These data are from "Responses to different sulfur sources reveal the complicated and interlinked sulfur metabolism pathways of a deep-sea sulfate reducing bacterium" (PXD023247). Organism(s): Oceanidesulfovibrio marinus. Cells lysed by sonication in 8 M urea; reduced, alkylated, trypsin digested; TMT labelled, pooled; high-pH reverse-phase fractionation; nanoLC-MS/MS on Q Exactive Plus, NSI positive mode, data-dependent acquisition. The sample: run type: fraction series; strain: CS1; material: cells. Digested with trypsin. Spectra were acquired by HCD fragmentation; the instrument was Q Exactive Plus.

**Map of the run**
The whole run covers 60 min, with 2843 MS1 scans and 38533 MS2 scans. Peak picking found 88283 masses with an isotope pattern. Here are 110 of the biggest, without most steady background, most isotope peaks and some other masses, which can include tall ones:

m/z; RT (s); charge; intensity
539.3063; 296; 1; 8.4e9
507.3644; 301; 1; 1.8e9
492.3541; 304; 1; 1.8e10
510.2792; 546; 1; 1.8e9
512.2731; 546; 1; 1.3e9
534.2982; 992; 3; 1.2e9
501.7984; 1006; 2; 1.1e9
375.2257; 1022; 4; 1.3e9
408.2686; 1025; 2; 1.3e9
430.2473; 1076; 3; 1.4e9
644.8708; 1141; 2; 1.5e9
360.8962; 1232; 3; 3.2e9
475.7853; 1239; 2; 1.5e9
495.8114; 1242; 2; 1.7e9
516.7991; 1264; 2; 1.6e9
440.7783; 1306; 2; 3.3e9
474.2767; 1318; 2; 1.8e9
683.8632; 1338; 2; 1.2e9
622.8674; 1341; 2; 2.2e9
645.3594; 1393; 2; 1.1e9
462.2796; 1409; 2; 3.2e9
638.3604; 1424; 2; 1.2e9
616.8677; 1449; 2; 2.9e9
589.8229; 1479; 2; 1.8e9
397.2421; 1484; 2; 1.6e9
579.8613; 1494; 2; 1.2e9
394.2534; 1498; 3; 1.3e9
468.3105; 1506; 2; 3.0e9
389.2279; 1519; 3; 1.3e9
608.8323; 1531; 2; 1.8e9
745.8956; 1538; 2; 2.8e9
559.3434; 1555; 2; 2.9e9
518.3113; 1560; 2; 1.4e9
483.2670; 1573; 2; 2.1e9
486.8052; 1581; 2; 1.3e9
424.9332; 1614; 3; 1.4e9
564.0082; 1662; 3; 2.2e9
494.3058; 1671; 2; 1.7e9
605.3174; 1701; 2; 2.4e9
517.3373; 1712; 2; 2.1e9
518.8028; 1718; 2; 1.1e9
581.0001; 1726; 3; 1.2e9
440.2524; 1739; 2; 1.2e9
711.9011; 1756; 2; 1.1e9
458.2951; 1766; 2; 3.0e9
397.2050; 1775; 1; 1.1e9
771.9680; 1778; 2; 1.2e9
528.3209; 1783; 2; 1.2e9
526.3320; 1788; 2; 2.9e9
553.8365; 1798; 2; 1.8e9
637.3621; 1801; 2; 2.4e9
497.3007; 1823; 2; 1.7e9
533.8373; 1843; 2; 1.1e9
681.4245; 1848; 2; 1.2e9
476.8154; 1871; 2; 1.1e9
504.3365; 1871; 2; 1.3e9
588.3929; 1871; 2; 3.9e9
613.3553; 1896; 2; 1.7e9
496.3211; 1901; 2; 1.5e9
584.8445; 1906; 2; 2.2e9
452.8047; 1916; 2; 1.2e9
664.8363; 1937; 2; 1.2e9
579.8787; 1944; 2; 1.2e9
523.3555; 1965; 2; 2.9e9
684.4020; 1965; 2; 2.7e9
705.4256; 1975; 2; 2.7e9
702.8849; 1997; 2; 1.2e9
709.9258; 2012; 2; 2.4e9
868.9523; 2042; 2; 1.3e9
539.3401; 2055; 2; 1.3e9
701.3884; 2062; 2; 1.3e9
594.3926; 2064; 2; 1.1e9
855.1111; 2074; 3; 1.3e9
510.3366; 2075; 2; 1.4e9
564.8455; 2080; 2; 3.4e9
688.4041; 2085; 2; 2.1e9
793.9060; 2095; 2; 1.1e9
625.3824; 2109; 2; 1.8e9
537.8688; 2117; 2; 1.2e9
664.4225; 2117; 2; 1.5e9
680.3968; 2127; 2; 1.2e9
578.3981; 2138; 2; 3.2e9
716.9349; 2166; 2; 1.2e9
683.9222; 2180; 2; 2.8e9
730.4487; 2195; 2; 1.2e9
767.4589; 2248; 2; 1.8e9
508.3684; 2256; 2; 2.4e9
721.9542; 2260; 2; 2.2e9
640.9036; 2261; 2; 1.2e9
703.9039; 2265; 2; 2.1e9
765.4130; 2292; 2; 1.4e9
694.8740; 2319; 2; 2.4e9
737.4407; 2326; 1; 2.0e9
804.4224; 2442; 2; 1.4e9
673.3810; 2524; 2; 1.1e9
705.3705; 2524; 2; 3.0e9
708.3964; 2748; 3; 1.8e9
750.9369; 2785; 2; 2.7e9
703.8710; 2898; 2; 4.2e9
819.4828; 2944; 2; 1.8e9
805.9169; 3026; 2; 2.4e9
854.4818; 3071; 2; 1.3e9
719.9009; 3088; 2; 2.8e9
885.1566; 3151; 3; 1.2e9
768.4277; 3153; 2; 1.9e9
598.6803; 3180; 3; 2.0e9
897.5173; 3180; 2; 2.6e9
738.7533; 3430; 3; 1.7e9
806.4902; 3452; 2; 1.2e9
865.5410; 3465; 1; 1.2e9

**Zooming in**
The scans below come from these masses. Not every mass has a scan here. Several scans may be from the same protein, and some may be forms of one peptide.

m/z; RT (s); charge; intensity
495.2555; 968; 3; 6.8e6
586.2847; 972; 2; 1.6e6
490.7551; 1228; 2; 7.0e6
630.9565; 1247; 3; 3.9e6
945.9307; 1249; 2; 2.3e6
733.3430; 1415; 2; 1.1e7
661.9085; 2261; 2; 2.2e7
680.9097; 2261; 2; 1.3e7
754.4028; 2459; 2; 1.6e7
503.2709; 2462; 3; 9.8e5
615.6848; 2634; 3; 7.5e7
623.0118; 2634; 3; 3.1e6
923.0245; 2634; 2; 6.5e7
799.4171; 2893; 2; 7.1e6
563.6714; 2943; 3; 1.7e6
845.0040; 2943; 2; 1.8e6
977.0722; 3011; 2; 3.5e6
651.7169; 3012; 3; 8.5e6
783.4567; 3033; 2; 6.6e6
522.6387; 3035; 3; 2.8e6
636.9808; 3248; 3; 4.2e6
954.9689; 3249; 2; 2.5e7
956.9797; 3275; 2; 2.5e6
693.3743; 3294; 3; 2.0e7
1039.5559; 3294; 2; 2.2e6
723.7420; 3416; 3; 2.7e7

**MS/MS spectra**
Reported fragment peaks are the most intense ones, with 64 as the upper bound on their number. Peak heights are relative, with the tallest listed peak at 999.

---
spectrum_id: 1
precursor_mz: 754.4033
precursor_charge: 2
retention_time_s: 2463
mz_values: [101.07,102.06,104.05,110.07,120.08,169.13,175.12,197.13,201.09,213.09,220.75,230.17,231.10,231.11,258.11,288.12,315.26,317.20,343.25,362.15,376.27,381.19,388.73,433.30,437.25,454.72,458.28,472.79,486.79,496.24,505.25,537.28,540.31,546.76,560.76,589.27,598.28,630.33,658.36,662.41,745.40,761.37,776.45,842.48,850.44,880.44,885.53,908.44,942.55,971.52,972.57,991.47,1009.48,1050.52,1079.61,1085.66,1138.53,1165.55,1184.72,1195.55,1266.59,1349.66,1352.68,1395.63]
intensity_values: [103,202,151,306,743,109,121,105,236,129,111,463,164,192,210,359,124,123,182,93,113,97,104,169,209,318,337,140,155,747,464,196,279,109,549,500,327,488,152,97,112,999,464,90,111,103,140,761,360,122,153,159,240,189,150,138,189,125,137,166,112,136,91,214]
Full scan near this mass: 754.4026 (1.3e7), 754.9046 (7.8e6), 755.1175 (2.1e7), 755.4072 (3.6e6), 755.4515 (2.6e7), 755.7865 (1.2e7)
Putative IDs:
  (+229.16)-IDAELAEASFGR (near certain, 99%)
Protein: 3-hydroxyacyl-CoA dehydrogenase family protein (E8L03_13150, A0ABX6NGQ7)
Assignments: 102.06 (immonium E), 120.08 (immonium F), 175.12 (y_1+), 230.17 (tag ion), 315.26 (a_1+), 343.25 (b_1+), 458.28 (b_2+), 537.28 (y_5+), 658.36 (b_4+), 745.40 (precursor-H2O++), 842.48 (b_6+), 850.44 (y_8+), 971.52 (b_7+), 1050.52 (y_10+), 1165.55 (y_11+)
Likely interfering peptide: (+229.16)-YIGVNPVIVHGGGPQIGK(+229.16), 3+, precursor 755.12. Ions: 376.27 (y_1+), 433.30 (y_2+), 662.41 (b_4+), 776.45 (b_5+), 885.53 (y_7+), 942.55 (y_8+), 972.57 (b_7+), 1079.61 (y_9+), 1085.66 (b_8+), 1184.72 (b_9+)

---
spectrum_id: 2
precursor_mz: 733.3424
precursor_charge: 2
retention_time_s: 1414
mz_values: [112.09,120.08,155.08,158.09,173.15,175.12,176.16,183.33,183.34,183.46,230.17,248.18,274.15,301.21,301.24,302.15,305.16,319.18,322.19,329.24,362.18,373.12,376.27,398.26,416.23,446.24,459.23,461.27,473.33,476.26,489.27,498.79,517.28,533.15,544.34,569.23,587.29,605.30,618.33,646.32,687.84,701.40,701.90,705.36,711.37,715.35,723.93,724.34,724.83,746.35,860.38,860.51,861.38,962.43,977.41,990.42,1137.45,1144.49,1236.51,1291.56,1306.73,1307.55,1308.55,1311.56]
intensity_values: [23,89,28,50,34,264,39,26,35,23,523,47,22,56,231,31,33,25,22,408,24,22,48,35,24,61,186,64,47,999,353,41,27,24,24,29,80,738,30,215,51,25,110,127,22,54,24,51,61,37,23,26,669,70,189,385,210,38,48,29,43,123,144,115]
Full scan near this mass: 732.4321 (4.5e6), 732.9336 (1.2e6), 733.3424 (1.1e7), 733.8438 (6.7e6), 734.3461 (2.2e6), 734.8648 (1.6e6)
Putative IDs:
  (+229.16)-VC(+57.02)PC(+57.02)DEPGFR (near certain, 99%)
Protein: Ribonuclease P protein component (rnpA, A0ABX6NET7)
Assignments: 112.09 (immonium R-NH3), 120.08 (immonium F), 155.08 (int. PG), 158.09 (y_1-NH3+), 175.12 (y_1+), 230.17 (tag ion), 301.24 (a_1+), 302.15 (int. PGF), 305.16 (y_2-NH3+), 322.19 (y_2+), 329.24 (b_1+), 362.18 (y_3-NH3+), 373.12 (int. PC(+57.02)D), 459.23 (y_4-NH3+), 461.27 (a_2+), 476.26 (y_4+), 489.27 (b_2+), 533.15 (int. C(+57.02)PC(+57.02)D), 569.23 (y_9++), 587.29 (y_5-H2O+), 605.30 (y_5+), 724.34 (precursor-H2O++), 724.83 (precursor-NH3++), 746.35 (b_4+), 861.38 (b_5+), 962.43 (a_6+), 977.41 (y_8+), 990.42 (b_6+), 1137.45 (y_9+), 1144.49 (b_8+), 1291.56 (b_9+)

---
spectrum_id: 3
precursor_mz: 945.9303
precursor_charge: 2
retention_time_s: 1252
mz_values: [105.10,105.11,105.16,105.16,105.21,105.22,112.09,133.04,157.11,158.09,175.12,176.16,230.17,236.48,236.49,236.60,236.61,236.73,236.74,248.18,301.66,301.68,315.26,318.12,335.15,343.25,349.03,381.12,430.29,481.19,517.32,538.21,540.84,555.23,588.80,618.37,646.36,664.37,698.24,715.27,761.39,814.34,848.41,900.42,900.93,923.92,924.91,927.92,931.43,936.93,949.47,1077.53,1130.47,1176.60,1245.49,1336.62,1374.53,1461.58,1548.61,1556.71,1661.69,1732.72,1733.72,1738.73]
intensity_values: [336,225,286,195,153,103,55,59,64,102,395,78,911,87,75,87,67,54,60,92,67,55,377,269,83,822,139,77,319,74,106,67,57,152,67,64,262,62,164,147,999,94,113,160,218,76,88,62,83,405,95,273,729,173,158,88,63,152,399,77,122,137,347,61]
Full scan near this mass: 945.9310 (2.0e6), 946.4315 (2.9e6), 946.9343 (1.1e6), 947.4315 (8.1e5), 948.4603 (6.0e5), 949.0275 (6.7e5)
Putative IDs:
  (+229.16)-LSSEDSTQVC(+57.02)GYC(+57.02)R (near certain, 99%)
Protein: Uncharacterized protein (E8L03_06000, A0ABX6ND28)
Assignments: 112.09 (immonium R-NH3), 133.04 (immonium C(cam)), 157.11 (y_1-H2O+), 158.09 (y_1-NH3+), 175.12 (y_1+), 230.17 (tag ion), 315.26 (a_1+), 318.12 (y_2-NH3+), 335.15 (y_2+), 343.25 (b_1+), 381.12 (int. C(+57.02)GY), 430.29 (b_2+), 481.19 (y_3-NH3+), 517.32 (b_3+), 538.21 (y_4-NH3+), 555.23 (y_4+), 618.37 (a_4+), 646.36 (b_4+), 698.24 (y_5-NH3+), 715.27 (y_5+), 761.39 (b_5+), 814.34 (y_6+), 848.41 (b_6+), 936.93 (precursor-H2O++), 949.47 (b_7+), 1077.53 (b_8+), 1130.47 (y_9+), 1176.60 (b_9+), 1245.49 (y_10+), 1336.62 (b_10+), 1461.58 (y_12+), 1548.61 (y_13+), 1556.71 (b_12+)

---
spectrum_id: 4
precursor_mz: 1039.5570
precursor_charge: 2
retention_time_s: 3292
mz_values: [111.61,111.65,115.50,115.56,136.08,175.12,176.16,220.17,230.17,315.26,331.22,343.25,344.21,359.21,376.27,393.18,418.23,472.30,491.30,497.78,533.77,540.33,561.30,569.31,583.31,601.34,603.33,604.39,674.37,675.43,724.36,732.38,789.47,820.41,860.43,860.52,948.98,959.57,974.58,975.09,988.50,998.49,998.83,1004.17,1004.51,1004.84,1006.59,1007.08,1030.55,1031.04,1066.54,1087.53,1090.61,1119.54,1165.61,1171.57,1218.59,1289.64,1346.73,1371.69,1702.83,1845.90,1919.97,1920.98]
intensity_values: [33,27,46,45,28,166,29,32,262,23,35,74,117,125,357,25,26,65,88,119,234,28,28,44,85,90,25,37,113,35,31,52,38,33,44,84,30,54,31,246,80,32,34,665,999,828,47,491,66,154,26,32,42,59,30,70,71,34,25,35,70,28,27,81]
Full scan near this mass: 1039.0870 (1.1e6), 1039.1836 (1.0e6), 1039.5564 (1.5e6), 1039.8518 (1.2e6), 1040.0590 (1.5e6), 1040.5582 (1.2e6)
Putative IDs:
  (+229.16)-LEEMQQMVANAIDK(+229.16) (near certain, 99%)
Protein: PRC-barrel domain containing protein (E8L03_03620, A0ABX6NBU9)
Assignments: 230.17 (tag ion), 315.26 (a_1+), 343.25 (b_1+), 376.27 (y_1+), 472.30 (b_2+), 491.30 (y_2+), 601.34 (b_3+), 604.39 (y_3+), 732.38 (b_4+), 789.47 (y_5+), 860.43 (b_5+), 959.57 (y_7+), 988.50 (b_6+), 1030.55 (precursor-H2O++), 1031.04 (precursor-NH3++), 1090.61 (y_8+), 1119.54 (b_7+), 1218.59 (b_8+), 1289.64 (b_9+), 1346.73 (y_10+), 1702.83 (b_13+)

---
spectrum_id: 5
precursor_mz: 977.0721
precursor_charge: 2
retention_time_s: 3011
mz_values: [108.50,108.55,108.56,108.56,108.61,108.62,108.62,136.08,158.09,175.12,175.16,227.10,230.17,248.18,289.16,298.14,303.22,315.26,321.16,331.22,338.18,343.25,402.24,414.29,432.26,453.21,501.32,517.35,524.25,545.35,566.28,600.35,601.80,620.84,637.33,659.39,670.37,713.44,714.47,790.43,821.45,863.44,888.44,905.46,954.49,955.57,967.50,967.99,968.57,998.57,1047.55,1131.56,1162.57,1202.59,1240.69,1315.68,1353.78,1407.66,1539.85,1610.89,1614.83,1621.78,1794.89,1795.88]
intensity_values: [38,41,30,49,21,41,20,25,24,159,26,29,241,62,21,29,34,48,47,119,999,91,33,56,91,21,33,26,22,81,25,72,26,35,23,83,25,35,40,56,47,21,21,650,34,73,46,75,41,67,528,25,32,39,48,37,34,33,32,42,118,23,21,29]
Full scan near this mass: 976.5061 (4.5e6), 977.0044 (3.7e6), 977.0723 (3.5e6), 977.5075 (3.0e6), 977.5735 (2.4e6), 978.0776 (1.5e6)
Putative IDs:
  (+229.16)-LAGELGLDNQVLVLNR (near certain, 99%)
Protein: Carbon monoxide dehydrogenase (E8L03_07460, A0ABX6NDV4)
Assignments: 158.09 (y_1-NH3+), 175.12 (y_1+), 230.17 (tag ion), 289.16 (y_2+), 315.26 (a_1+), 343.25 (b_1+), 402.24 (y_3+), 414.29 (b_2+), 501.32 (y_4+), 600.35 (b_4+), 713.44 (b_5+), 955.57 (y_8+), 968.57 (precursor-NH3++), 998.57 (b_8+), 1353.78 (y_12+), 1539.85 (y_14+), 1610.89 (y_15+)

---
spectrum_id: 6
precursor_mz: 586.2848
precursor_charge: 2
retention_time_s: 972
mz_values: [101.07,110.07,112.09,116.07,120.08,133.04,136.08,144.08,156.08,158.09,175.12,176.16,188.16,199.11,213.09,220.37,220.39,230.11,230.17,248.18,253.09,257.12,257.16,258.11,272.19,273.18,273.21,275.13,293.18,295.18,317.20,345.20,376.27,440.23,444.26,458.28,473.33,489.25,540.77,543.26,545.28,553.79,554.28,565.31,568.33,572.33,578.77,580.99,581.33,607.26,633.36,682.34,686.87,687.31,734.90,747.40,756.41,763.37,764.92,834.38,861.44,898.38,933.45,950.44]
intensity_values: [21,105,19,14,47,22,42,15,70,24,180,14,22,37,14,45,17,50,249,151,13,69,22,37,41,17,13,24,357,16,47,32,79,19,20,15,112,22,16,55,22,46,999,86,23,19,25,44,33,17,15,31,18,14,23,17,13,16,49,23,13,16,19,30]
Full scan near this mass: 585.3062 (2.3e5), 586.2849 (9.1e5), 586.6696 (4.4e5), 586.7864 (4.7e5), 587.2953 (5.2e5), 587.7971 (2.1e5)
Putative IDs:
  (+229.16)-DM(+15.99)DGSFVR (toss-up, 60%)
Protein: Efflux RND transporter permease subunit (E8L03_17465, A0ABX6NK63), if the peptide is right
Assignments: 112.09 (immonium R-NH3), 120.08 (immonium F), 158.09 (y_1-NH3+), 175.12 (y_1+), 230.17 (tag ion), 257.16 (y_2-NH3+), 317.20 (a_1+), 345.20 (b_1+), 543.26 (b_3-CH4SO+), 554.28 (precursor-CH4SO++), 565.31 (y_5+), 607.26 (b_3+), 687.31 (b_5-CH4SO+), 763.37 (y_7-CH4SO+), 834.38 (b_6-CH4SO+), 898.38 (b_6+), 933.45 (b_7-CH4SO+)

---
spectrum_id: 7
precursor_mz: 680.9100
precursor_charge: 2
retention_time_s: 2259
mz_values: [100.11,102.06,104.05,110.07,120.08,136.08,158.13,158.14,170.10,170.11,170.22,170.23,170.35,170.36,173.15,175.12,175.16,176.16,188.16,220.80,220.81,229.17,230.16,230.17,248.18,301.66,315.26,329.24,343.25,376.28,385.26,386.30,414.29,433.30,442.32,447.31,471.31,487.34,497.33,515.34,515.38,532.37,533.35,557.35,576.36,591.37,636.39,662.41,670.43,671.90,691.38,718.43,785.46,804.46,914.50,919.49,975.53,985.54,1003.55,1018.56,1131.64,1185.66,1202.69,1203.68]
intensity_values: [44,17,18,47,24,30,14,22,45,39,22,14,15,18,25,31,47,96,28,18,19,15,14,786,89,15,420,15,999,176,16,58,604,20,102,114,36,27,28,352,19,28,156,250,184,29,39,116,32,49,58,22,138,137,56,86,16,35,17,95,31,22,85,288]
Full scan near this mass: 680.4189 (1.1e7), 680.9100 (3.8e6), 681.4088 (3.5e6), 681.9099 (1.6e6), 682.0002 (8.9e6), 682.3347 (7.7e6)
Putative IDs:
  (+229.16)-LVDLDEAK(+229.16) (near certain, 99%)
Protein: PRC-barrel domain containing protein (E8L03_03620, A0ABX6NBU9)
Assignments: 102.06 (immonium E), 230.17 (tag ion), 315.26 (a_1+), 343.25 (b_1+), 376.28 (y_1+), 442.32 (b_2+), 447.31 (y_2+), 557.35 (b_3+), 576.36 (y_3+), 670.43 (b_4+), 671.90 (precursor-H2O++), 691.38 (y_4+), 785.46 (b_5+), 804.46 (y_5+), 914.50 (b_6+), 919.49 (y_6+), 985.54 (b_7+), 1018.56 (y_7+)

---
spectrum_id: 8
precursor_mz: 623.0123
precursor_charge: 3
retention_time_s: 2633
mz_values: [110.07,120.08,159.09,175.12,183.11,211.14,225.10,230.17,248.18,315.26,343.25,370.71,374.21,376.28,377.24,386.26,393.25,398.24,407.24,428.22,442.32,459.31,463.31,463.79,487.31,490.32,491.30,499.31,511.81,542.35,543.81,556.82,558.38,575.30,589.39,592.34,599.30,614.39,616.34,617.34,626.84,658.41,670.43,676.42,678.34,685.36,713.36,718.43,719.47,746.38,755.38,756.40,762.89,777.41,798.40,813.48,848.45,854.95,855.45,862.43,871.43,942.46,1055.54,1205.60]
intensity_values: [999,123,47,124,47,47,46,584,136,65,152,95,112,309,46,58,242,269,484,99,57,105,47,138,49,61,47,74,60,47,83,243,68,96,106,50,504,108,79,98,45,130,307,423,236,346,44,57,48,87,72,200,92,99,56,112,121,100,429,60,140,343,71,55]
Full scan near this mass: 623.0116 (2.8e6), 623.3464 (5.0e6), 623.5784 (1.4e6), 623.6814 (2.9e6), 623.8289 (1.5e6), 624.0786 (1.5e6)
Putative IDs:
  (+229.16)-IVLDVNEDNLDK(+229.16) plus a sodium ion in place of a proton (+21.982 Da), site not determined (very likely, 90%)
Protein: PRC-barrel domain containing protein (E8L03_03620, A0ABX6NBU9)
Assignments: 230.17 (tag ion), 315.26 (a_1+), 343.25 (b_1+), 376.28 (y_1+), 428.22 (y_5++), 442.32 (b_2+), 491.30 (y_2+), 599.30 (y_8++), 617.34 (precursor-NH3+++), 670.43 (b_4+), 713.36 (y_10++), 718.43 (y_4+), 762.89 (y_11++)

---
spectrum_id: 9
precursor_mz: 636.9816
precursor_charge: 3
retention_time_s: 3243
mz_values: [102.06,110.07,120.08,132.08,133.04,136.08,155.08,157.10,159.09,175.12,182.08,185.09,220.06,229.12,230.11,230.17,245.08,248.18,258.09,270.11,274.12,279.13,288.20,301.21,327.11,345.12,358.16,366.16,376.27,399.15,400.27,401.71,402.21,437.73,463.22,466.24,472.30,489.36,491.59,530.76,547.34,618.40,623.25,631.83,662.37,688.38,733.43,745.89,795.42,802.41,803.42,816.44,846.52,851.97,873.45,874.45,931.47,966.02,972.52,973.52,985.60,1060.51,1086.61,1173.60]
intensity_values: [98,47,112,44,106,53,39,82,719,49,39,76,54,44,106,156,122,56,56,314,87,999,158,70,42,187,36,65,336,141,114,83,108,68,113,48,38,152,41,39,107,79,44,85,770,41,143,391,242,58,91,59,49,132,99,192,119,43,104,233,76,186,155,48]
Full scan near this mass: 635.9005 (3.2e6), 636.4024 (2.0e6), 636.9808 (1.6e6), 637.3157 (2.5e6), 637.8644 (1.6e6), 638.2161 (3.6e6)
Putative IDs:
  (+229.16)-AVFDPGDELLC(+57.02)PSPY (near certain, 99%)
Protein: Aminotransferase (E8L03_08315, A0ABX6NFX2)
Assignments: 102.06 (immonium E), 120.08 (immonium F), 133.04 (immonium C(cam)), 136.08 (immonium Y), 182.08 (y_1+), 230.17 (tag ion), 270.11 (int. DPG), 279.13 (y_2+), 301.21 (b_1+), 327.11 (int. C(+57.02)PS-H2O), 345.12 (int. C(+57.02)PS), 358.16 (int. DEL), 366.16 (y_3+), 399.15 (int. PGDE), 400.27 (b_2+), 463.22 (y_4+), 547.34 (b_3+), 623.25 (y_5+), 662.37 (b_4+), 816.44 (b_6+), 931.47 (b_7+), 1060.51 (b_8+), 1173.60 (b_9+)

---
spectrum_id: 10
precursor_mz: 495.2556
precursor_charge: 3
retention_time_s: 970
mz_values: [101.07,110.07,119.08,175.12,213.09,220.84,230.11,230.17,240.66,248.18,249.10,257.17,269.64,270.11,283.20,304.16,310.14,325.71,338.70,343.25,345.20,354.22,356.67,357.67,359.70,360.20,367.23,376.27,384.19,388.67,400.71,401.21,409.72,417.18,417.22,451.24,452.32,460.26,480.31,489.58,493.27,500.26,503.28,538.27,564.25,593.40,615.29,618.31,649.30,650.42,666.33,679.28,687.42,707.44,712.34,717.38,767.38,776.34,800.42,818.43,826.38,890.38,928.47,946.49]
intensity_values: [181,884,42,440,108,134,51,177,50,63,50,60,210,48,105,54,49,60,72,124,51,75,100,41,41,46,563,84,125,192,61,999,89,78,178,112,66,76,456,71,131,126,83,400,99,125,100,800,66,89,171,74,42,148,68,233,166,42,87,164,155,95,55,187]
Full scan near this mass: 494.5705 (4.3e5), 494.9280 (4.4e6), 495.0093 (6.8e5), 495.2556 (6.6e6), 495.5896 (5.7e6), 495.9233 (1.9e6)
Putative IDs:
  (+229.16)-LC(+57.02)DVTQHPER (near certain, 99%)
Protein: 3-hydroxyacyl-CoA dehydrogenase family protein (E8L03_13150, A0ABX6NGQ7)
Assignments: 101.07 (immonium Q), 110.07 (immonium H), 175.12 (y_1+), 230.11 (int. TQ), 230.17 (tag ion), 269.64 (y_4++), 304.16 (y_2+), 343.25 (b_1+), 384.19 (y_6++), 401.21 (y_3+), 489.58 (precursor-NH3+++), 503.28 (b_2+), 538.27 (y_4+), 618.31 (b_3+), 649.30 (y_5-NH3+), 666.33 (y_5+), 717.38 (b_4+), 767.38 (y_6+), 800.42 (b_5-H2O+), 818.43 (b_5+), 928.47 (b_6-H2O+), 946.49 (b_6+)

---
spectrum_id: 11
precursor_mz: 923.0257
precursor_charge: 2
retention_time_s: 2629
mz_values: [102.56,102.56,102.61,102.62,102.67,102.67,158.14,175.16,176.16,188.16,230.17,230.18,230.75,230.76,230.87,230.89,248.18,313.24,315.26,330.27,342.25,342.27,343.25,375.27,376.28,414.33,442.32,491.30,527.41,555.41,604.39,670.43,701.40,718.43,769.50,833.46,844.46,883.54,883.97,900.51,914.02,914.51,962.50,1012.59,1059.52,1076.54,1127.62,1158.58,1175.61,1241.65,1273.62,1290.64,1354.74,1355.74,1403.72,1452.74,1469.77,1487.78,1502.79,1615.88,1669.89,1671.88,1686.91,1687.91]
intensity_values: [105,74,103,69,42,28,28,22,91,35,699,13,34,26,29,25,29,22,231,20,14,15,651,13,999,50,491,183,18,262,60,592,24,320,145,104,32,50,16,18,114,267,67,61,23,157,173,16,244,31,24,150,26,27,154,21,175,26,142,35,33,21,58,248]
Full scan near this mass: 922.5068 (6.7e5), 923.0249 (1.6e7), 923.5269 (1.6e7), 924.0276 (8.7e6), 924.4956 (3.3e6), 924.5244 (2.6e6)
Compared with scan 8, the neutral mass is about 21.98 Da lighter. Recurring here: that scan's b_1+, b_2+, b_4+, y_1+, y_2+ and y_4+.
Putative IDs:
  (+229.16)-IVLDVNEDNLDK(+229.16) (near certain, 99%)
Protein: PRC-barrel domain containing protein (E8L03_03620, A0ABX6NBU9)
Assignments: 230.17 (tag ion), 315.26 (a_1+), 343.25 (b_1+), 376.28 (y_1+), 414.33 (a_2+), 442.32 (b_2+), 491.30 (y_2+), 527.41 (a_3+), 555.41 (b_3+), 604.39 (y_3+), 670.43 (b_4+), 701.40 (y_4-NH3+), 718.43 (y_4+), 769.50 (b_5+), 833.46 (y_5+), 883.54 (b_6+), 914.02 (precursor-H2O++), 914.51 (precursor-NH3++), 962.50 (y_6+), 1012.59 (b_7+), 1059.52 (y_7-NH3+), 1076.54 (y_7+), 1127.62 (b_8+), 1158.58 (y_8-NH3+), 1175.61 (y_8+), 1241.65 (b_9+), 1273.62 (y_9-NH3+), 1290.64 (y_9+), 1354.74 (b_10+), 1355.74 (b_10+ M+1), 1403.72 (y_10+), 1452.74 (b_11-NH3+), 1469.77 (b_11+), 1502.79 (y_11+)

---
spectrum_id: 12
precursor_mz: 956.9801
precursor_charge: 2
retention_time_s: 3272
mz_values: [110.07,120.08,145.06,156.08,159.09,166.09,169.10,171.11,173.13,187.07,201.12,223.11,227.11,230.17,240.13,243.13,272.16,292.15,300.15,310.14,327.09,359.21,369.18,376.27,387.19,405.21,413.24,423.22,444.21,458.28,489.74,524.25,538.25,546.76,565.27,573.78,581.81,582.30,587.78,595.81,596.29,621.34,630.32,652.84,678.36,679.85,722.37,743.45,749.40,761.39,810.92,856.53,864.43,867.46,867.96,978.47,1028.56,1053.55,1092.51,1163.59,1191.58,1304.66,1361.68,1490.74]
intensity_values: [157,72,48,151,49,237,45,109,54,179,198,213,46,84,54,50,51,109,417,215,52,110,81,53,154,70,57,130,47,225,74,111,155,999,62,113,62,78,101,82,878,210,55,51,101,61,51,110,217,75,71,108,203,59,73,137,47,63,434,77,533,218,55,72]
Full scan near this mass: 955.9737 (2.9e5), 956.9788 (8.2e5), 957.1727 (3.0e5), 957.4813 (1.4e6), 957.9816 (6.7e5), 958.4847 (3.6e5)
Putative IDs:
  (+229.16)-EVYGADNNVIGELSGF (near certain, 99%)
Protein: PRC-barrel domain containing protein (E8L03_03620, A0ABX6NBU9)
Assignments: 120.08 (immonium F), 166.09 (y_1+), 223.11 (y_2+), 230.17 (tag ion), 300.15 (int. IGE), 310.14 (y_3+), 359.21 (b_1+), 387.19 (int. GELS), 405.21 (y_4-H2O+), 413.24 (int. IGEL), 423.22 (y_4+), 458.28 (b_2+), 621.34 (b_3+), 678.36 (b_4+), 722.37 (y_7+), 749.40 (b_5+), 864.43 (b_6+), 978.47 (b_7+), 1092.51 (b_8+), 1163.59 (a_9+), 1191.58 (b_9+), 1304.66 (b_10+), 1361.68 (b_11+), 1490.74 (b_12+)

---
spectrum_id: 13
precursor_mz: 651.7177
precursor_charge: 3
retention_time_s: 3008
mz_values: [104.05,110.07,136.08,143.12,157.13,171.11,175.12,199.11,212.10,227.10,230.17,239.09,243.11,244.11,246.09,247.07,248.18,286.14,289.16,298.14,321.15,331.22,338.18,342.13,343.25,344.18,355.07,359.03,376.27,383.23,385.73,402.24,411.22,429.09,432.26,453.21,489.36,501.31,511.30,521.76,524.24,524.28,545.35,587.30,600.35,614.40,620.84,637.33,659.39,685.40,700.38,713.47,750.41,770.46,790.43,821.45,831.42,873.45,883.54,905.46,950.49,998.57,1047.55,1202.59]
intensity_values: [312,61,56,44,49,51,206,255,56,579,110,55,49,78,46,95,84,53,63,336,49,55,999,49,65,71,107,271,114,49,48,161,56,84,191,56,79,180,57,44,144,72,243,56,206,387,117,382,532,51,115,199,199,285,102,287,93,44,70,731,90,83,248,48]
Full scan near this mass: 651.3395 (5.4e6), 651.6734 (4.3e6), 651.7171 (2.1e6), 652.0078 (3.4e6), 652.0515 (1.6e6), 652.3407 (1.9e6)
The same neutral mass as scan 5, at another charge and at about the same time. The peaks in common include scan 5's b_1+, b_4+, b_8+, y_1+, y_2+, y_3+ and y_4+.
Putative IDs:
  (+229.16)-LAGELGLDNQVLVLNR (near certain, 99%)
Protein: Carbon monoxide dehydrogenase (E8L03_07460, A0ABX6NDV4)
Assignments: 175.12 (y_1+), 230.17 (tag ion), 289.16 (y_2+), 343.25 (b_1+), 402.24 (y_3+), 501.31 (y_4+), 600.35 (b_4+), 614.40 (y_5+), 713.47 (y_6+), 770.46 (b_6+), 883.54 (b_7+), 998.57 (b_8+)
Likely interfering peptide: (+229.16)-TTLNMDPEAIIADYR, 3+, precursor 651.34. Ions: 338.18 (y_2+), 432.26 (b_2+), 453.21 (y_3+), 545.35 (b_3+), 637.33 (y_5+), 659.39 (b_4+), 750.41 (y_6+), 790.43 (b_5+), 821.45 (y_7+), 905.46 (b_6+), 950.49 (y_8+), 1047.55 (y_9+), 1202.59 (b_9+)

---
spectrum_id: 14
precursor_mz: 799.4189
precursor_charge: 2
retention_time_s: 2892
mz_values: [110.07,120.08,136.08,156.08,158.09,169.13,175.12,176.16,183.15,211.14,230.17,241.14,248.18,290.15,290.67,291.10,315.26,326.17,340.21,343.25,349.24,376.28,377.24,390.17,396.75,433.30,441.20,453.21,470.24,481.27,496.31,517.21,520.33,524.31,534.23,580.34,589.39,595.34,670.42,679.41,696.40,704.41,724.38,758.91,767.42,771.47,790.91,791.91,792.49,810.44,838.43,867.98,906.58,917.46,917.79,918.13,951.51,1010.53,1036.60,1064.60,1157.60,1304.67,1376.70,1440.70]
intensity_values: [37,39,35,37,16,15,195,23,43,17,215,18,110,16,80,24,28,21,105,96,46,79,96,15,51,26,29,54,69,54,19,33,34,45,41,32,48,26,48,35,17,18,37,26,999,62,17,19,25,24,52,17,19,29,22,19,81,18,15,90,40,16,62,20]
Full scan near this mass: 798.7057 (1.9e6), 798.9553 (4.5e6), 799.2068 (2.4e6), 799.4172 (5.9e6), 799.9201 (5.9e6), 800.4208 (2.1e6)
Putative IDs:
  (+229.16)-FFAENLIPM(+15.99)DR (near certain, 99%)
Protein: PRC-barrel domain containing protein (E8L03_03620, A0ABX6NBU9)
Assignments: 120.08 (immonium F), 158.09 (y_1-NH3+), 175.12 (y_1+), 230.17 (tag ion), 290.15 (y_2+), 349.24 (a_1+), 377.24 (b_1+), 470.24 (y_4-CH4SO+), 496.31 (a_2+), 517.21 (y_4-NH3+), 524.31 (b_2+), 534.23 (y_4+), 595.34 (b_3+), 696.40 (y_6-CH4SO+), 724.38 (b_4+), 767.42 (precursor-CH4SO++), 790.91 (precursor-NH3++), 810.44 (y_7-CH4SO+), 838.43 (b_5+), 951.51 (b_6+), 1010.53 (y_9-CH4SO+), 1036.60 (a_7+), 1064.60 (b_7+), 1157.60 (y_10-CH4SO+)

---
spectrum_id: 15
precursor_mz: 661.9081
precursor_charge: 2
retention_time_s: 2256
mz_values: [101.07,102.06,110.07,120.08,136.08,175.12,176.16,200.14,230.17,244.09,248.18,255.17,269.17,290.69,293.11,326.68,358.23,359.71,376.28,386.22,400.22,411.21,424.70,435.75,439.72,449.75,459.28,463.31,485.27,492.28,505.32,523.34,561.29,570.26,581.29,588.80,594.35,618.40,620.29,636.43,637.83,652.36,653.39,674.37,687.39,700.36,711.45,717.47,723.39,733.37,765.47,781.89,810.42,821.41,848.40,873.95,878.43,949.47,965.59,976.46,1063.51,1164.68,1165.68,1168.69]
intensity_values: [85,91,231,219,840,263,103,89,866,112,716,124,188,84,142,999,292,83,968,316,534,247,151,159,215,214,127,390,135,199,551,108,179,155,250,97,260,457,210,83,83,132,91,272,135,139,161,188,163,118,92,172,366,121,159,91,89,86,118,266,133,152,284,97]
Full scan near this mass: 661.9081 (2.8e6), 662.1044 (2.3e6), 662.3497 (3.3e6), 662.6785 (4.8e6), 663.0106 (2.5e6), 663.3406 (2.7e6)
Putative IDs:
  (+229.16)-QTVELFK(+229.16) (very likely, 85%)
Protein: histidine kinase (E8L03_00295, A0ABX6NA29)
Assignments: 101.07 (immonium Q), 102.06 (immonium E), 120.08 (immonium F), 230.17 (tag ion), 358.23 (b_1+), 376.28 (y_1+), 459.28 (b_2+), 523.34 (y_2+), 636.43 (y_3+), 653.39 (precursor-NH3++), 687.39 (b_4+), 765.47 (y_4+), 965.59 (y_6+)

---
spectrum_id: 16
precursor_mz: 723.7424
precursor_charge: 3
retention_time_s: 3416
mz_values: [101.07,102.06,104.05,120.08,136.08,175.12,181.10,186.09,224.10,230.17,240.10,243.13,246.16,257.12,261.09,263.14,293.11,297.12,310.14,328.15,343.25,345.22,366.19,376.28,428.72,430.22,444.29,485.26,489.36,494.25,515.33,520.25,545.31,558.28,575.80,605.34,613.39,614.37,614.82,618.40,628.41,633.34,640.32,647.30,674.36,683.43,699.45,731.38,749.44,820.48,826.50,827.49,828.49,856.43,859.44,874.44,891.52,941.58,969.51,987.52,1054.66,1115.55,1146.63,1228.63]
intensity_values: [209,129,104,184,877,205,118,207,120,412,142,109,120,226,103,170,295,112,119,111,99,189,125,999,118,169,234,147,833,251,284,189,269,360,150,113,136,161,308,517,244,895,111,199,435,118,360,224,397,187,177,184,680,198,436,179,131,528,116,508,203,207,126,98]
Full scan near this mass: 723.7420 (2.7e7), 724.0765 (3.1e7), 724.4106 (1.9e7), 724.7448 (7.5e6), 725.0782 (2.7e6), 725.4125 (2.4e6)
Putative IDs:
  (+229.16)-LSDEGQQQLIEALAVVAR (near certain, 99%)
Protein: Uncharacterized protein (E8L03_18490, A0ABX6NJM2)
Assignments: 101.07 (immonium Q), 102.06 (immonium E), 175.12 (y_1+), 230.17 (tag ion), 246.16 (y_2+), 343.25 (b_1+), 345.22 (y_3+), 444.29 (y_4+), 515.33 (y_5+), 545.31 (b_3+), 628.41 (y_6+), 674.36 (b_4+), 699.45 (y_7+), 731.38 (b_5+), 828.49 (y_8+), 859.44 (b_6+), 941.58 (y_9+), 1054.66 (y_10+), 1115.55 (b_8+), 1228.63 (b_9+)

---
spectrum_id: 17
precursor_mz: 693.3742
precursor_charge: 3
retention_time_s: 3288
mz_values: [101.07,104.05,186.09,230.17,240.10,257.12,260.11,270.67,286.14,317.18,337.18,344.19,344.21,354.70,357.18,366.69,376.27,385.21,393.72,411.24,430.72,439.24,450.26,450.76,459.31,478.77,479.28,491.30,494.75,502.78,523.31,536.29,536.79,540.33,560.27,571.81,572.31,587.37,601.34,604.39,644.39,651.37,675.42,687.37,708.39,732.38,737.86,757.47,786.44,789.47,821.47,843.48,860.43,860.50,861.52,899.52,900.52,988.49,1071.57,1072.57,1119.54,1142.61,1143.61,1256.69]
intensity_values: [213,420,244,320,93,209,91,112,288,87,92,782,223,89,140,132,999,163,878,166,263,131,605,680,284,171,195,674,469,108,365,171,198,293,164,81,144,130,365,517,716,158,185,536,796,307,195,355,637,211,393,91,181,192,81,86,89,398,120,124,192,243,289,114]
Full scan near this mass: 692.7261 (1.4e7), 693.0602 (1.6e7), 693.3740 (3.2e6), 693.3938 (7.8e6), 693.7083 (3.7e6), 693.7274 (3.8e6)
The same neutral mass as scan 4, in a different charge state and at about the same time. Shared peaks include scan 4's b_4+, b_5+, b_6+, b_7+, y_1+, y_2+, y_3+ and y_5+.
Putative IDs:
  (+229.16)-LEEMQQMVANAIDK(+229.16) (near certain, 99%)
Protein: PRC-barrel domain containing protein (E8L03_03620, A0ABX6NBU9)
Assignments: 101.07 (immonium Q), 104.05 (immonium M), 230.17 (tag ion), 257.12 (int. ANA), 376.27 (y_1+), 491.30 (y_2+), 601.34 (b_3+), 604.39 (y_3+), 675.42 (y_4+), 687.37 (precursor-H2O+++), 732.38 (b_4+), 789.47 (y_5+), 843.48 (y_6-NH3+), 860.43 (b_5+), 860.50 (y_6+), 988.49 (b_6+), 1119.54 (b_7+)
Likely interfering peptide: (+229.16)-NPVM(+15.99)VLGDAILGQM(+15.99)K(+229.16), 3+, precursor 692.73. Ions: 523.31 (y_2+), 540.33 (b_3+), 651.37 (y_3+), 708.39 (y_4+), 786.44 (b_5+), 821.47 (y_5+), 899.52 (b_6+), 1071.57 (b_8+), 1142.61 (b_9+)

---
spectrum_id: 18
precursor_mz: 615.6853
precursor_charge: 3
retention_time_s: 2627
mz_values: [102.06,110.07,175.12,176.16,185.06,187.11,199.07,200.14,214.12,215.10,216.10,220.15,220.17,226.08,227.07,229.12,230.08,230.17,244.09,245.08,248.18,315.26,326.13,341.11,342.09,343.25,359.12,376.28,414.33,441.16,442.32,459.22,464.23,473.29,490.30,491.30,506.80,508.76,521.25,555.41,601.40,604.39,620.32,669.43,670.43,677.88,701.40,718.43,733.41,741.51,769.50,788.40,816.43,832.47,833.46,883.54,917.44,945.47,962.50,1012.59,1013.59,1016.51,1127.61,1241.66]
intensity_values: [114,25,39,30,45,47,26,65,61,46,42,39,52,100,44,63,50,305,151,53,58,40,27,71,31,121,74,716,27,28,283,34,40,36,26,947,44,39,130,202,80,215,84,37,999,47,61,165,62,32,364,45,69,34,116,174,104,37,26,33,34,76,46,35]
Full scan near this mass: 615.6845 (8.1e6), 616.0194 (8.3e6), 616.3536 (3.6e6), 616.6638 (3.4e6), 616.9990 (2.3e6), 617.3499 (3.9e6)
Same neutral mass as scan 11, in a different charge state and at about the same time. The peaks in common include that scan's b_8+, b_9+, y_1+, y_2+, y_3+, y_4+, y_5+ and y_6+.
Putative IDs:
  (+229.16)-IVLDVNEDNLDK(+229.16) (near certain, 99%)
Protein: PRC-barrel domain containing protein (E8L03_03620, A0ABX6NBU9)
Assignments: 102.06 (immonium E), 187.11 (int. DV-CO), 214.12 (int. VN), 215.10 (int. DV), 216.10 (int. NE-CO), 226.08 (int. NE-H2O), 227.07 (int. ED-H2O), 229.12 (int. LD), 230.08 (int. DN), 230.17 (tag ion), 244.09 (int. NE), 245.08 (int. ED), 315.26 (a_1+), 341.11 (int. NED-H2O), 343.25 (b_1+), 359.12 (int. NED), 376.28 (y_1+), 414.33 (a_2+), 442.32 (b_2+), 473.29 (y_2-H2O+), 491.30 (y_2+), 555.41 (b_3+), 604.39 (y_3+), 670.43 (b_4+), 701.40 (y_4-NH3+), 718.43 (y_4+), 741.51 (a_5+), 769.50 (b_5+), 816.43 (y_5-NH3+), 833.46 (y_5+), 883.54 (b_6+), 945.47 (y_6-NH3+), 962.50 (y_6+), 1012.59 (b_7+), 1013.59 (b_7+ M+1), 1127.61 (b_8+), 1241.66 (b_9+)

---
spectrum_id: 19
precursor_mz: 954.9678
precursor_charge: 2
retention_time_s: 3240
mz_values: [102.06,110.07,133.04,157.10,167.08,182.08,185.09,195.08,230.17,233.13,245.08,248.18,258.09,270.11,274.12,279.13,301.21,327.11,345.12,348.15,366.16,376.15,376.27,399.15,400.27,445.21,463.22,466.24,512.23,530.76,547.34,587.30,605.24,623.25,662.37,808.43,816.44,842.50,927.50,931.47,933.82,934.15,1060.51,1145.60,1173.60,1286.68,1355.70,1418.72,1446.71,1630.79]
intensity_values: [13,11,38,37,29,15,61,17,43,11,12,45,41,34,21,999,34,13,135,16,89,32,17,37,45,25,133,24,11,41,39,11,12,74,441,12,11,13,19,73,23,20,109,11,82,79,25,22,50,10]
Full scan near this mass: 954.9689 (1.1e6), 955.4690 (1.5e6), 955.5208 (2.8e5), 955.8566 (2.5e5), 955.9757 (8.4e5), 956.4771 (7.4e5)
Same neutral mass as scan 9, in a different charge state and at about the same time. The peaks in common include scan 9's b_7+, b_8+, b_9+, y_1+, y_2+, y_3+, y_4+ and y_5+.
Putative IDs:
  (+229.16)-AVFDPGDELLC(+57.02)PSPY (near certain, 99%)
Protein: Aminotransferase (E8L03_08315, A0ABX6NFX2)
Assignments: 102.06 (immonium E), 133.04 (immonium C(cam)), 157.10 (int. PS-CO), 167.08 (int. PS-H2O), 182.08 (y_1+), 185.09 (int. PS), 230.17 (tag ion), 245.08 (int. DE), 258.09 (int. C(+57.02)P), 270.11 (int. DPG), 274.12 (int. LC(+57.02)), 279.13 (y_2+), 301.21 (b_1+), 327.11 (int. C(+57.02)PS-H2O), 345.12 (int. C(+57.02)PS), 348.15 (y_3-H2O+), 366.16 (y_3+), 399.15 (int. PGDE), 400.27 (b_2+), 445.21 (y_4-H2O+), 463.22 (y_4+), 512.23 (int. PGDEL), 547.34 (b_3+), 605.24 (y_5-H2O+), 623.25 (y_5+), 662.37 (b_4+), 816.44 (b_6+), 931.47 (b_7+), 1060.51 (b_8+), 1145.60 (a_9+), 1173.60 (b_9+), 1286.68 (b_10+), 1418.72 (a_11+), 1446.71 (b_11+), 1630.79 (b_13+)

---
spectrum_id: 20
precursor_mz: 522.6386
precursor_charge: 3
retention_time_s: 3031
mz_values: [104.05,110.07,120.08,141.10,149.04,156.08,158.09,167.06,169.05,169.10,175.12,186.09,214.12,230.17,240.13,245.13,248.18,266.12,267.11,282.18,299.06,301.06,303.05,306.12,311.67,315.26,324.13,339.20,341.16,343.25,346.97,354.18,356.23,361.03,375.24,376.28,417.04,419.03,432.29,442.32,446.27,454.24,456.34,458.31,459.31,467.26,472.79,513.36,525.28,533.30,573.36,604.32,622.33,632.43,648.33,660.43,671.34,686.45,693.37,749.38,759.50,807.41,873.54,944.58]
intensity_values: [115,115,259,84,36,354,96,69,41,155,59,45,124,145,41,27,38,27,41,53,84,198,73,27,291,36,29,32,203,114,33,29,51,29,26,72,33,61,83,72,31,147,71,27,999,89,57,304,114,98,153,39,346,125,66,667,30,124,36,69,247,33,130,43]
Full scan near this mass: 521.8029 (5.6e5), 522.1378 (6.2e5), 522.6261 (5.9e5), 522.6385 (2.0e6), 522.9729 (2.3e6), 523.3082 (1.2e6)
Putative IDs:
  (+229.16)-ILGFVNAPAIGQH (near certain, 99%)
Protein: Aminotransferase (E8L03_08315, A0ABX6NFX2)
Assignments: 110.07 (immonium H), 120.08 (immonium F), 141.10 (int. AP-CO), 156.08 (y_1+), 158.09 (int. NA-CO), 169.10 (int. AP), 186.09 (int. NA), 214.12 (int. VN), 230.17 (tag ion), 240.13 (int. APA), 266.12 (y_2-H2O+), 267.11 (y_2-NH3+), 282.18 (int. PAI), 311.67 (y_6++), 315.26 (a_1+), 324.13 (y_3-NH3+), 339.20 (int. PAIG), 341.16 (y_3+), 343.25 (b_1+), 354.18 (int. NAPA), 454.24 (y_4+), 456.34 (b_2+), 467.26 (int. PAIGQ), 513.36 (b_3+), 525.28 (y_5+), 622.33 (y_6+), 632.43 (a_4+), 660.43 (b_4+), 693.37 (y_7+), 759.50 (b_5+), 807.41 (y_8+), 873.54 (b_6+), 944.58 (b_7+)

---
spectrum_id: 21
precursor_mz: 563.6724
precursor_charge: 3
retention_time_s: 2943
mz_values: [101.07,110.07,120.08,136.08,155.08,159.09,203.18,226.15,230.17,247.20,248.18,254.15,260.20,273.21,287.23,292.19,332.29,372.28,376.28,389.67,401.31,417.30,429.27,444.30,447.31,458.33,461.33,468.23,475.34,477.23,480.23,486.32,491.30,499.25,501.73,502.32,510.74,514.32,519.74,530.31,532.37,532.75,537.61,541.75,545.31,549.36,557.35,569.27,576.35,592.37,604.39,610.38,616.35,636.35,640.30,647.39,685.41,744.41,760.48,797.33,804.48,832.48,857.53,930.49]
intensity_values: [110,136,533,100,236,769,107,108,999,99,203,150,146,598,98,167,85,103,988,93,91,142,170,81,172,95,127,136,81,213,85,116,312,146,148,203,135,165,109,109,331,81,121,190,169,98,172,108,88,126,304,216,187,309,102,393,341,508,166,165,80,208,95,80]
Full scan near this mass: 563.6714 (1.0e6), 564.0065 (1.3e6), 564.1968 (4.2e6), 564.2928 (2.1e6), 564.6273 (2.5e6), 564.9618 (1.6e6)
Putative IDs:
  (+229.16)-IVDQFPGVLDK(+229.16) (near certain, 99%)
Protein: 3-hydroxyacyl-CoA dehydrogenase family protein (E8L03_13150, A0ABX6NGQ7)
Assignments: 101.07 (immonium Q), 120.08 (immonium F), 230.17 (tag ion), 254.15 (int. PGV), 376.28 (y_1+), 429.27 (y_6++), 491.30 (y_2+), 557.35 (b_3+), 604.39 (y_3+), 685.41 (b_4+), 760.48 (y_5+), 804.48 (a_5+), 832.48 (b_5+), 857.53 (y_6+)
Likely interfering peptide: (+229.16)-DTVAQWLDGVK(+229.16), 3+, precursor 563.99. Ions: 475.34 (y_2+), 532.37 (y_3+), 545.31 (b_3+), 616.35 (b_4+), 647.39 (y_4+), 744.41 (b_5+), 930.49 (b_6+)

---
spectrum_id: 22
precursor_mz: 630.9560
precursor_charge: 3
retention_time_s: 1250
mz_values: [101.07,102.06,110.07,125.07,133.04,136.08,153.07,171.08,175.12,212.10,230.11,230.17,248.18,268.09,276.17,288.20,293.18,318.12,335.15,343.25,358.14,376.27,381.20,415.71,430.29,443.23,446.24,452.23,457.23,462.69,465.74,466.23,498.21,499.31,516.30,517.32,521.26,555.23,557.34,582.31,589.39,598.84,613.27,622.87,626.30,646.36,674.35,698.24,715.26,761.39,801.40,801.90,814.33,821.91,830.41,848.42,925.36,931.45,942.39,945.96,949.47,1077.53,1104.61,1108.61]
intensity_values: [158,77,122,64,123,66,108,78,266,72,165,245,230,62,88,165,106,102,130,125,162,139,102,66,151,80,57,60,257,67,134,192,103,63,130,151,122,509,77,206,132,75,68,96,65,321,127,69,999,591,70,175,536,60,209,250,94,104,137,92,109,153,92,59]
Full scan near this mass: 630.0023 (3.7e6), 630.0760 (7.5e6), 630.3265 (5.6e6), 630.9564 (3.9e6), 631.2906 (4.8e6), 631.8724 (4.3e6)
The same neutral mass as scan 3, at another charge and at about the same time. The peaks in common include that scan's b_6+, b_7+, b_8+, y_1+, y_2+, y_4+, y_5+ and y_6+.
Putative IDs:
  (+229.16)-LSSEDSTQVC(+57.02)GYC(+57.02)R (near certain, 99%)
Protein: Uncharacterized protein (E8L03_06000, A0ABX6ND28)
Assignments: 101.07 (immonium Q), 102.06 (immonium E), 133.04 (immonium C(cam)), 136.08 (immonium Y), 175.12 (y_1+), 212.10 (int. TQ-H2O), 230.11 (int. TQ), 230.17 (tag ion), 318.12 (y_2-NH3+), 335.15 (y_2+), 343.25 (b_1+), 358.14 (y_5++), 430.29 (b_2+), 498.21 (y_3+), 499.31 (b_3-H2O+), 517.32 (b_3+), 555.23 (y_4+), 646.36 (b_4+), 698.24 (y_5-NH3+), 715.26 (y_5+), 761.39 (b_5+), 814.33 (y_6+), 830.41 (b_6-H2O+), 848.42 (b_6+), 925.36 (y_7-NH3+), 931.45 (b_7-H2O+), 942.39 (y_7+), 949.47 (b_7+), 1077.53 (b_8+)

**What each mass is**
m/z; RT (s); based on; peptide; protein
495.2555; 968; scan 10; (+229.16)-LC(+57.02)DVTQHPER; 3-hydroxyacyl-CoA dehydrogenase family protein (A0ABX6NGQ7)
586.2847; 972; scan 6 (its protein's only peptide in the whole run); (+229.16)-DM(+15.99)DGSFVR (uncertain); Efflux RND transporter permease subunit (A0ABX6NK63), if the peptide is right (rests on one peptide)
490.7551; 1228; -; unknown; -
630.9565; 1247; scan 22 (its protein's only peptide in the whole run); (+229.16)-LSSEDSTQVC(+57.02)GYC(+57.02)R; Uncharacterized protein (A0ABX6ND28) (rests on one peptide)
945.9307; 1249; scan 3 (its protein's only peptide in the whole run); (+229.16)-LSSEDSTQVC(+57.02)GYC(+57.02)R; Uncharacterized protein (A0ABX6ND28) (rests on one peptide)
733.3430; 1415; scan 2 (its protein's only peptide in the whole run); (+229.16)-VC(+57.02)PC(+57.02)DEPGFR; rnpA (rests on one peptide)
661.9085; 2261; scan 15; (+229.16)-QTVELFK(+229.16); histidine kinase (A0ABX6NA29)
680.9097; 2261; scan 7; (+229.16)-LVDLDEAK(+229.16); PRC-barrel domain containing protein (A0ABX6NBU9)
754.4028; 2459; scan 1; (+229.16)-IDAELAEASFGR; 3-hydroxyacyl-CoA dehydrogenase family protein (A0ABX6NGQ7)
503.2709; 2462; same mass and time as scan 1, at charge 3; (+229.16)-IDAELAEASFGR; 3-hydroxyacyl-CoA dehydrogenase family protein (A0ABX6NGQ7)
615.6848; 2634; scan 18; (+229.16)-IVLDVNEDNLDK(+229.16); PRC-barrel domain containing protein (A0ABX6NBU9)
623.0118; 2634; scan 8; (+229.16)-IVLDVNEDNLDK(+229.16) with a sodium ion in place of a proton (+21.982 Da) (unlocalised); PRC-barrel domain containing protein (A0ABX6NBU9)
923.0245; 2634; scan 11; (+229.16)-IVLDVNEDNLDK(+229.16); PRC-barrel domain containing protein (A0ABX6NBU9)
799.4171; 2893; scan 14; (+229.16)-FFAENLIPM(+15.99)DR; PRC-barrel domain containing protein (A0ABX6NBU9)
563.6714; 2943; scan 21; (+229.16)-IVDQFPGVLDK(+229.16); 3-hydroxyacyl-CoA dehydrogenase family protein (A0ABX6NGQ7)
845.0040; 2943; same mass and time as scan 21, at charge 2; (+229.16)-IVDQFPGVLDK(+229.16); 3-hydroxyacyl-CoA dehydrogenase family protein (A0ABX6NGQ7)
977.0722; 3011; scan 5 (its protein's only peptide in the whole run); (+229.16)-LAGELGLDNQVLVLNR; Carbon monoxide dehydrogenase (A0ABX6NDV4) (rests on one peptide)
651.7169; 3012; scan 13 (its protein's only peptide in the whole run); (+229.16)-LAGELGLDNQVLVLNR; Carbon monoxide dehydrogenase (A0ABX6NDV4) (rests on one peptide)
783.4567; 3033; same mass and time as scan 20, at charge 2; (+229.16)-ILGFVNAPAIGQH; Aminotransferase (A0ABX6NFX2)
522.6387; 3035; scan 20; (+229.16)-ILGFVNAPAIGQH; Aminotransferase (A0ABX6NFX2)
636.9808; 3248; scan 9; (+229.16)-AVFDPGDELLC(+57.02)PSPY; Aminotransferase (A0ABX6NFX2)
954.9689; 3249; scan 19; (+229.16)-AVFDPGDELLC(+57.02)PSPY; Aminotransferase (A0ABX6NFX2)
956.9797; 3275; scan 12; (+229.16)-EVYGADNNVIGELSGF; PRC-barrel domain containing protein (A0ABX6NBU9)
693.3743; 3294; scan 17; (+229.16)-LEEMQQMVANAIDK(+229.16); PRC-barrel domain containing protein (A0ABX6NBU9)
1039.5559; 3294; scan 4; (+229.16)-LEEMQQMVANAIDK(+229.16); PRC-barrel domain containing protein (A0ABX6NBU9)
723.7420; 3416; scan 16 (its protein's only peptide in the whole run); (+229.16)-LSDEGQQQLIEALAVVAR; Uncharacterized protein (A0ABX6NJM2) (rests on one peptide)

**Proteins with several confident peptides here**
- Scans 1, 10 and 21: 3 peptides of 3-hydroxyacyl-CoA dehydrogenase family protein (E8L03_13150, A0ABX6NGQ7). These scans cover residues 32-42, 60-71 and 128-137 of its 319 residues.
- Scans 4, 7, 8, 11, 12, 14, 17 and 18: 5 peptides of PRC-barrel domain containing protein (E8L03_03620, A0ABX6NBU9). These scans cover residues 57-67, 177-190, 217-240 and 275-286 of its 319 residues.
- Scans 9, 19 and 20: 2 peptides of Aminotransferase (E8L03_08315, A0ABX6NFX2). These scans cover residues 118-132 and 281-293 of its 397 residues.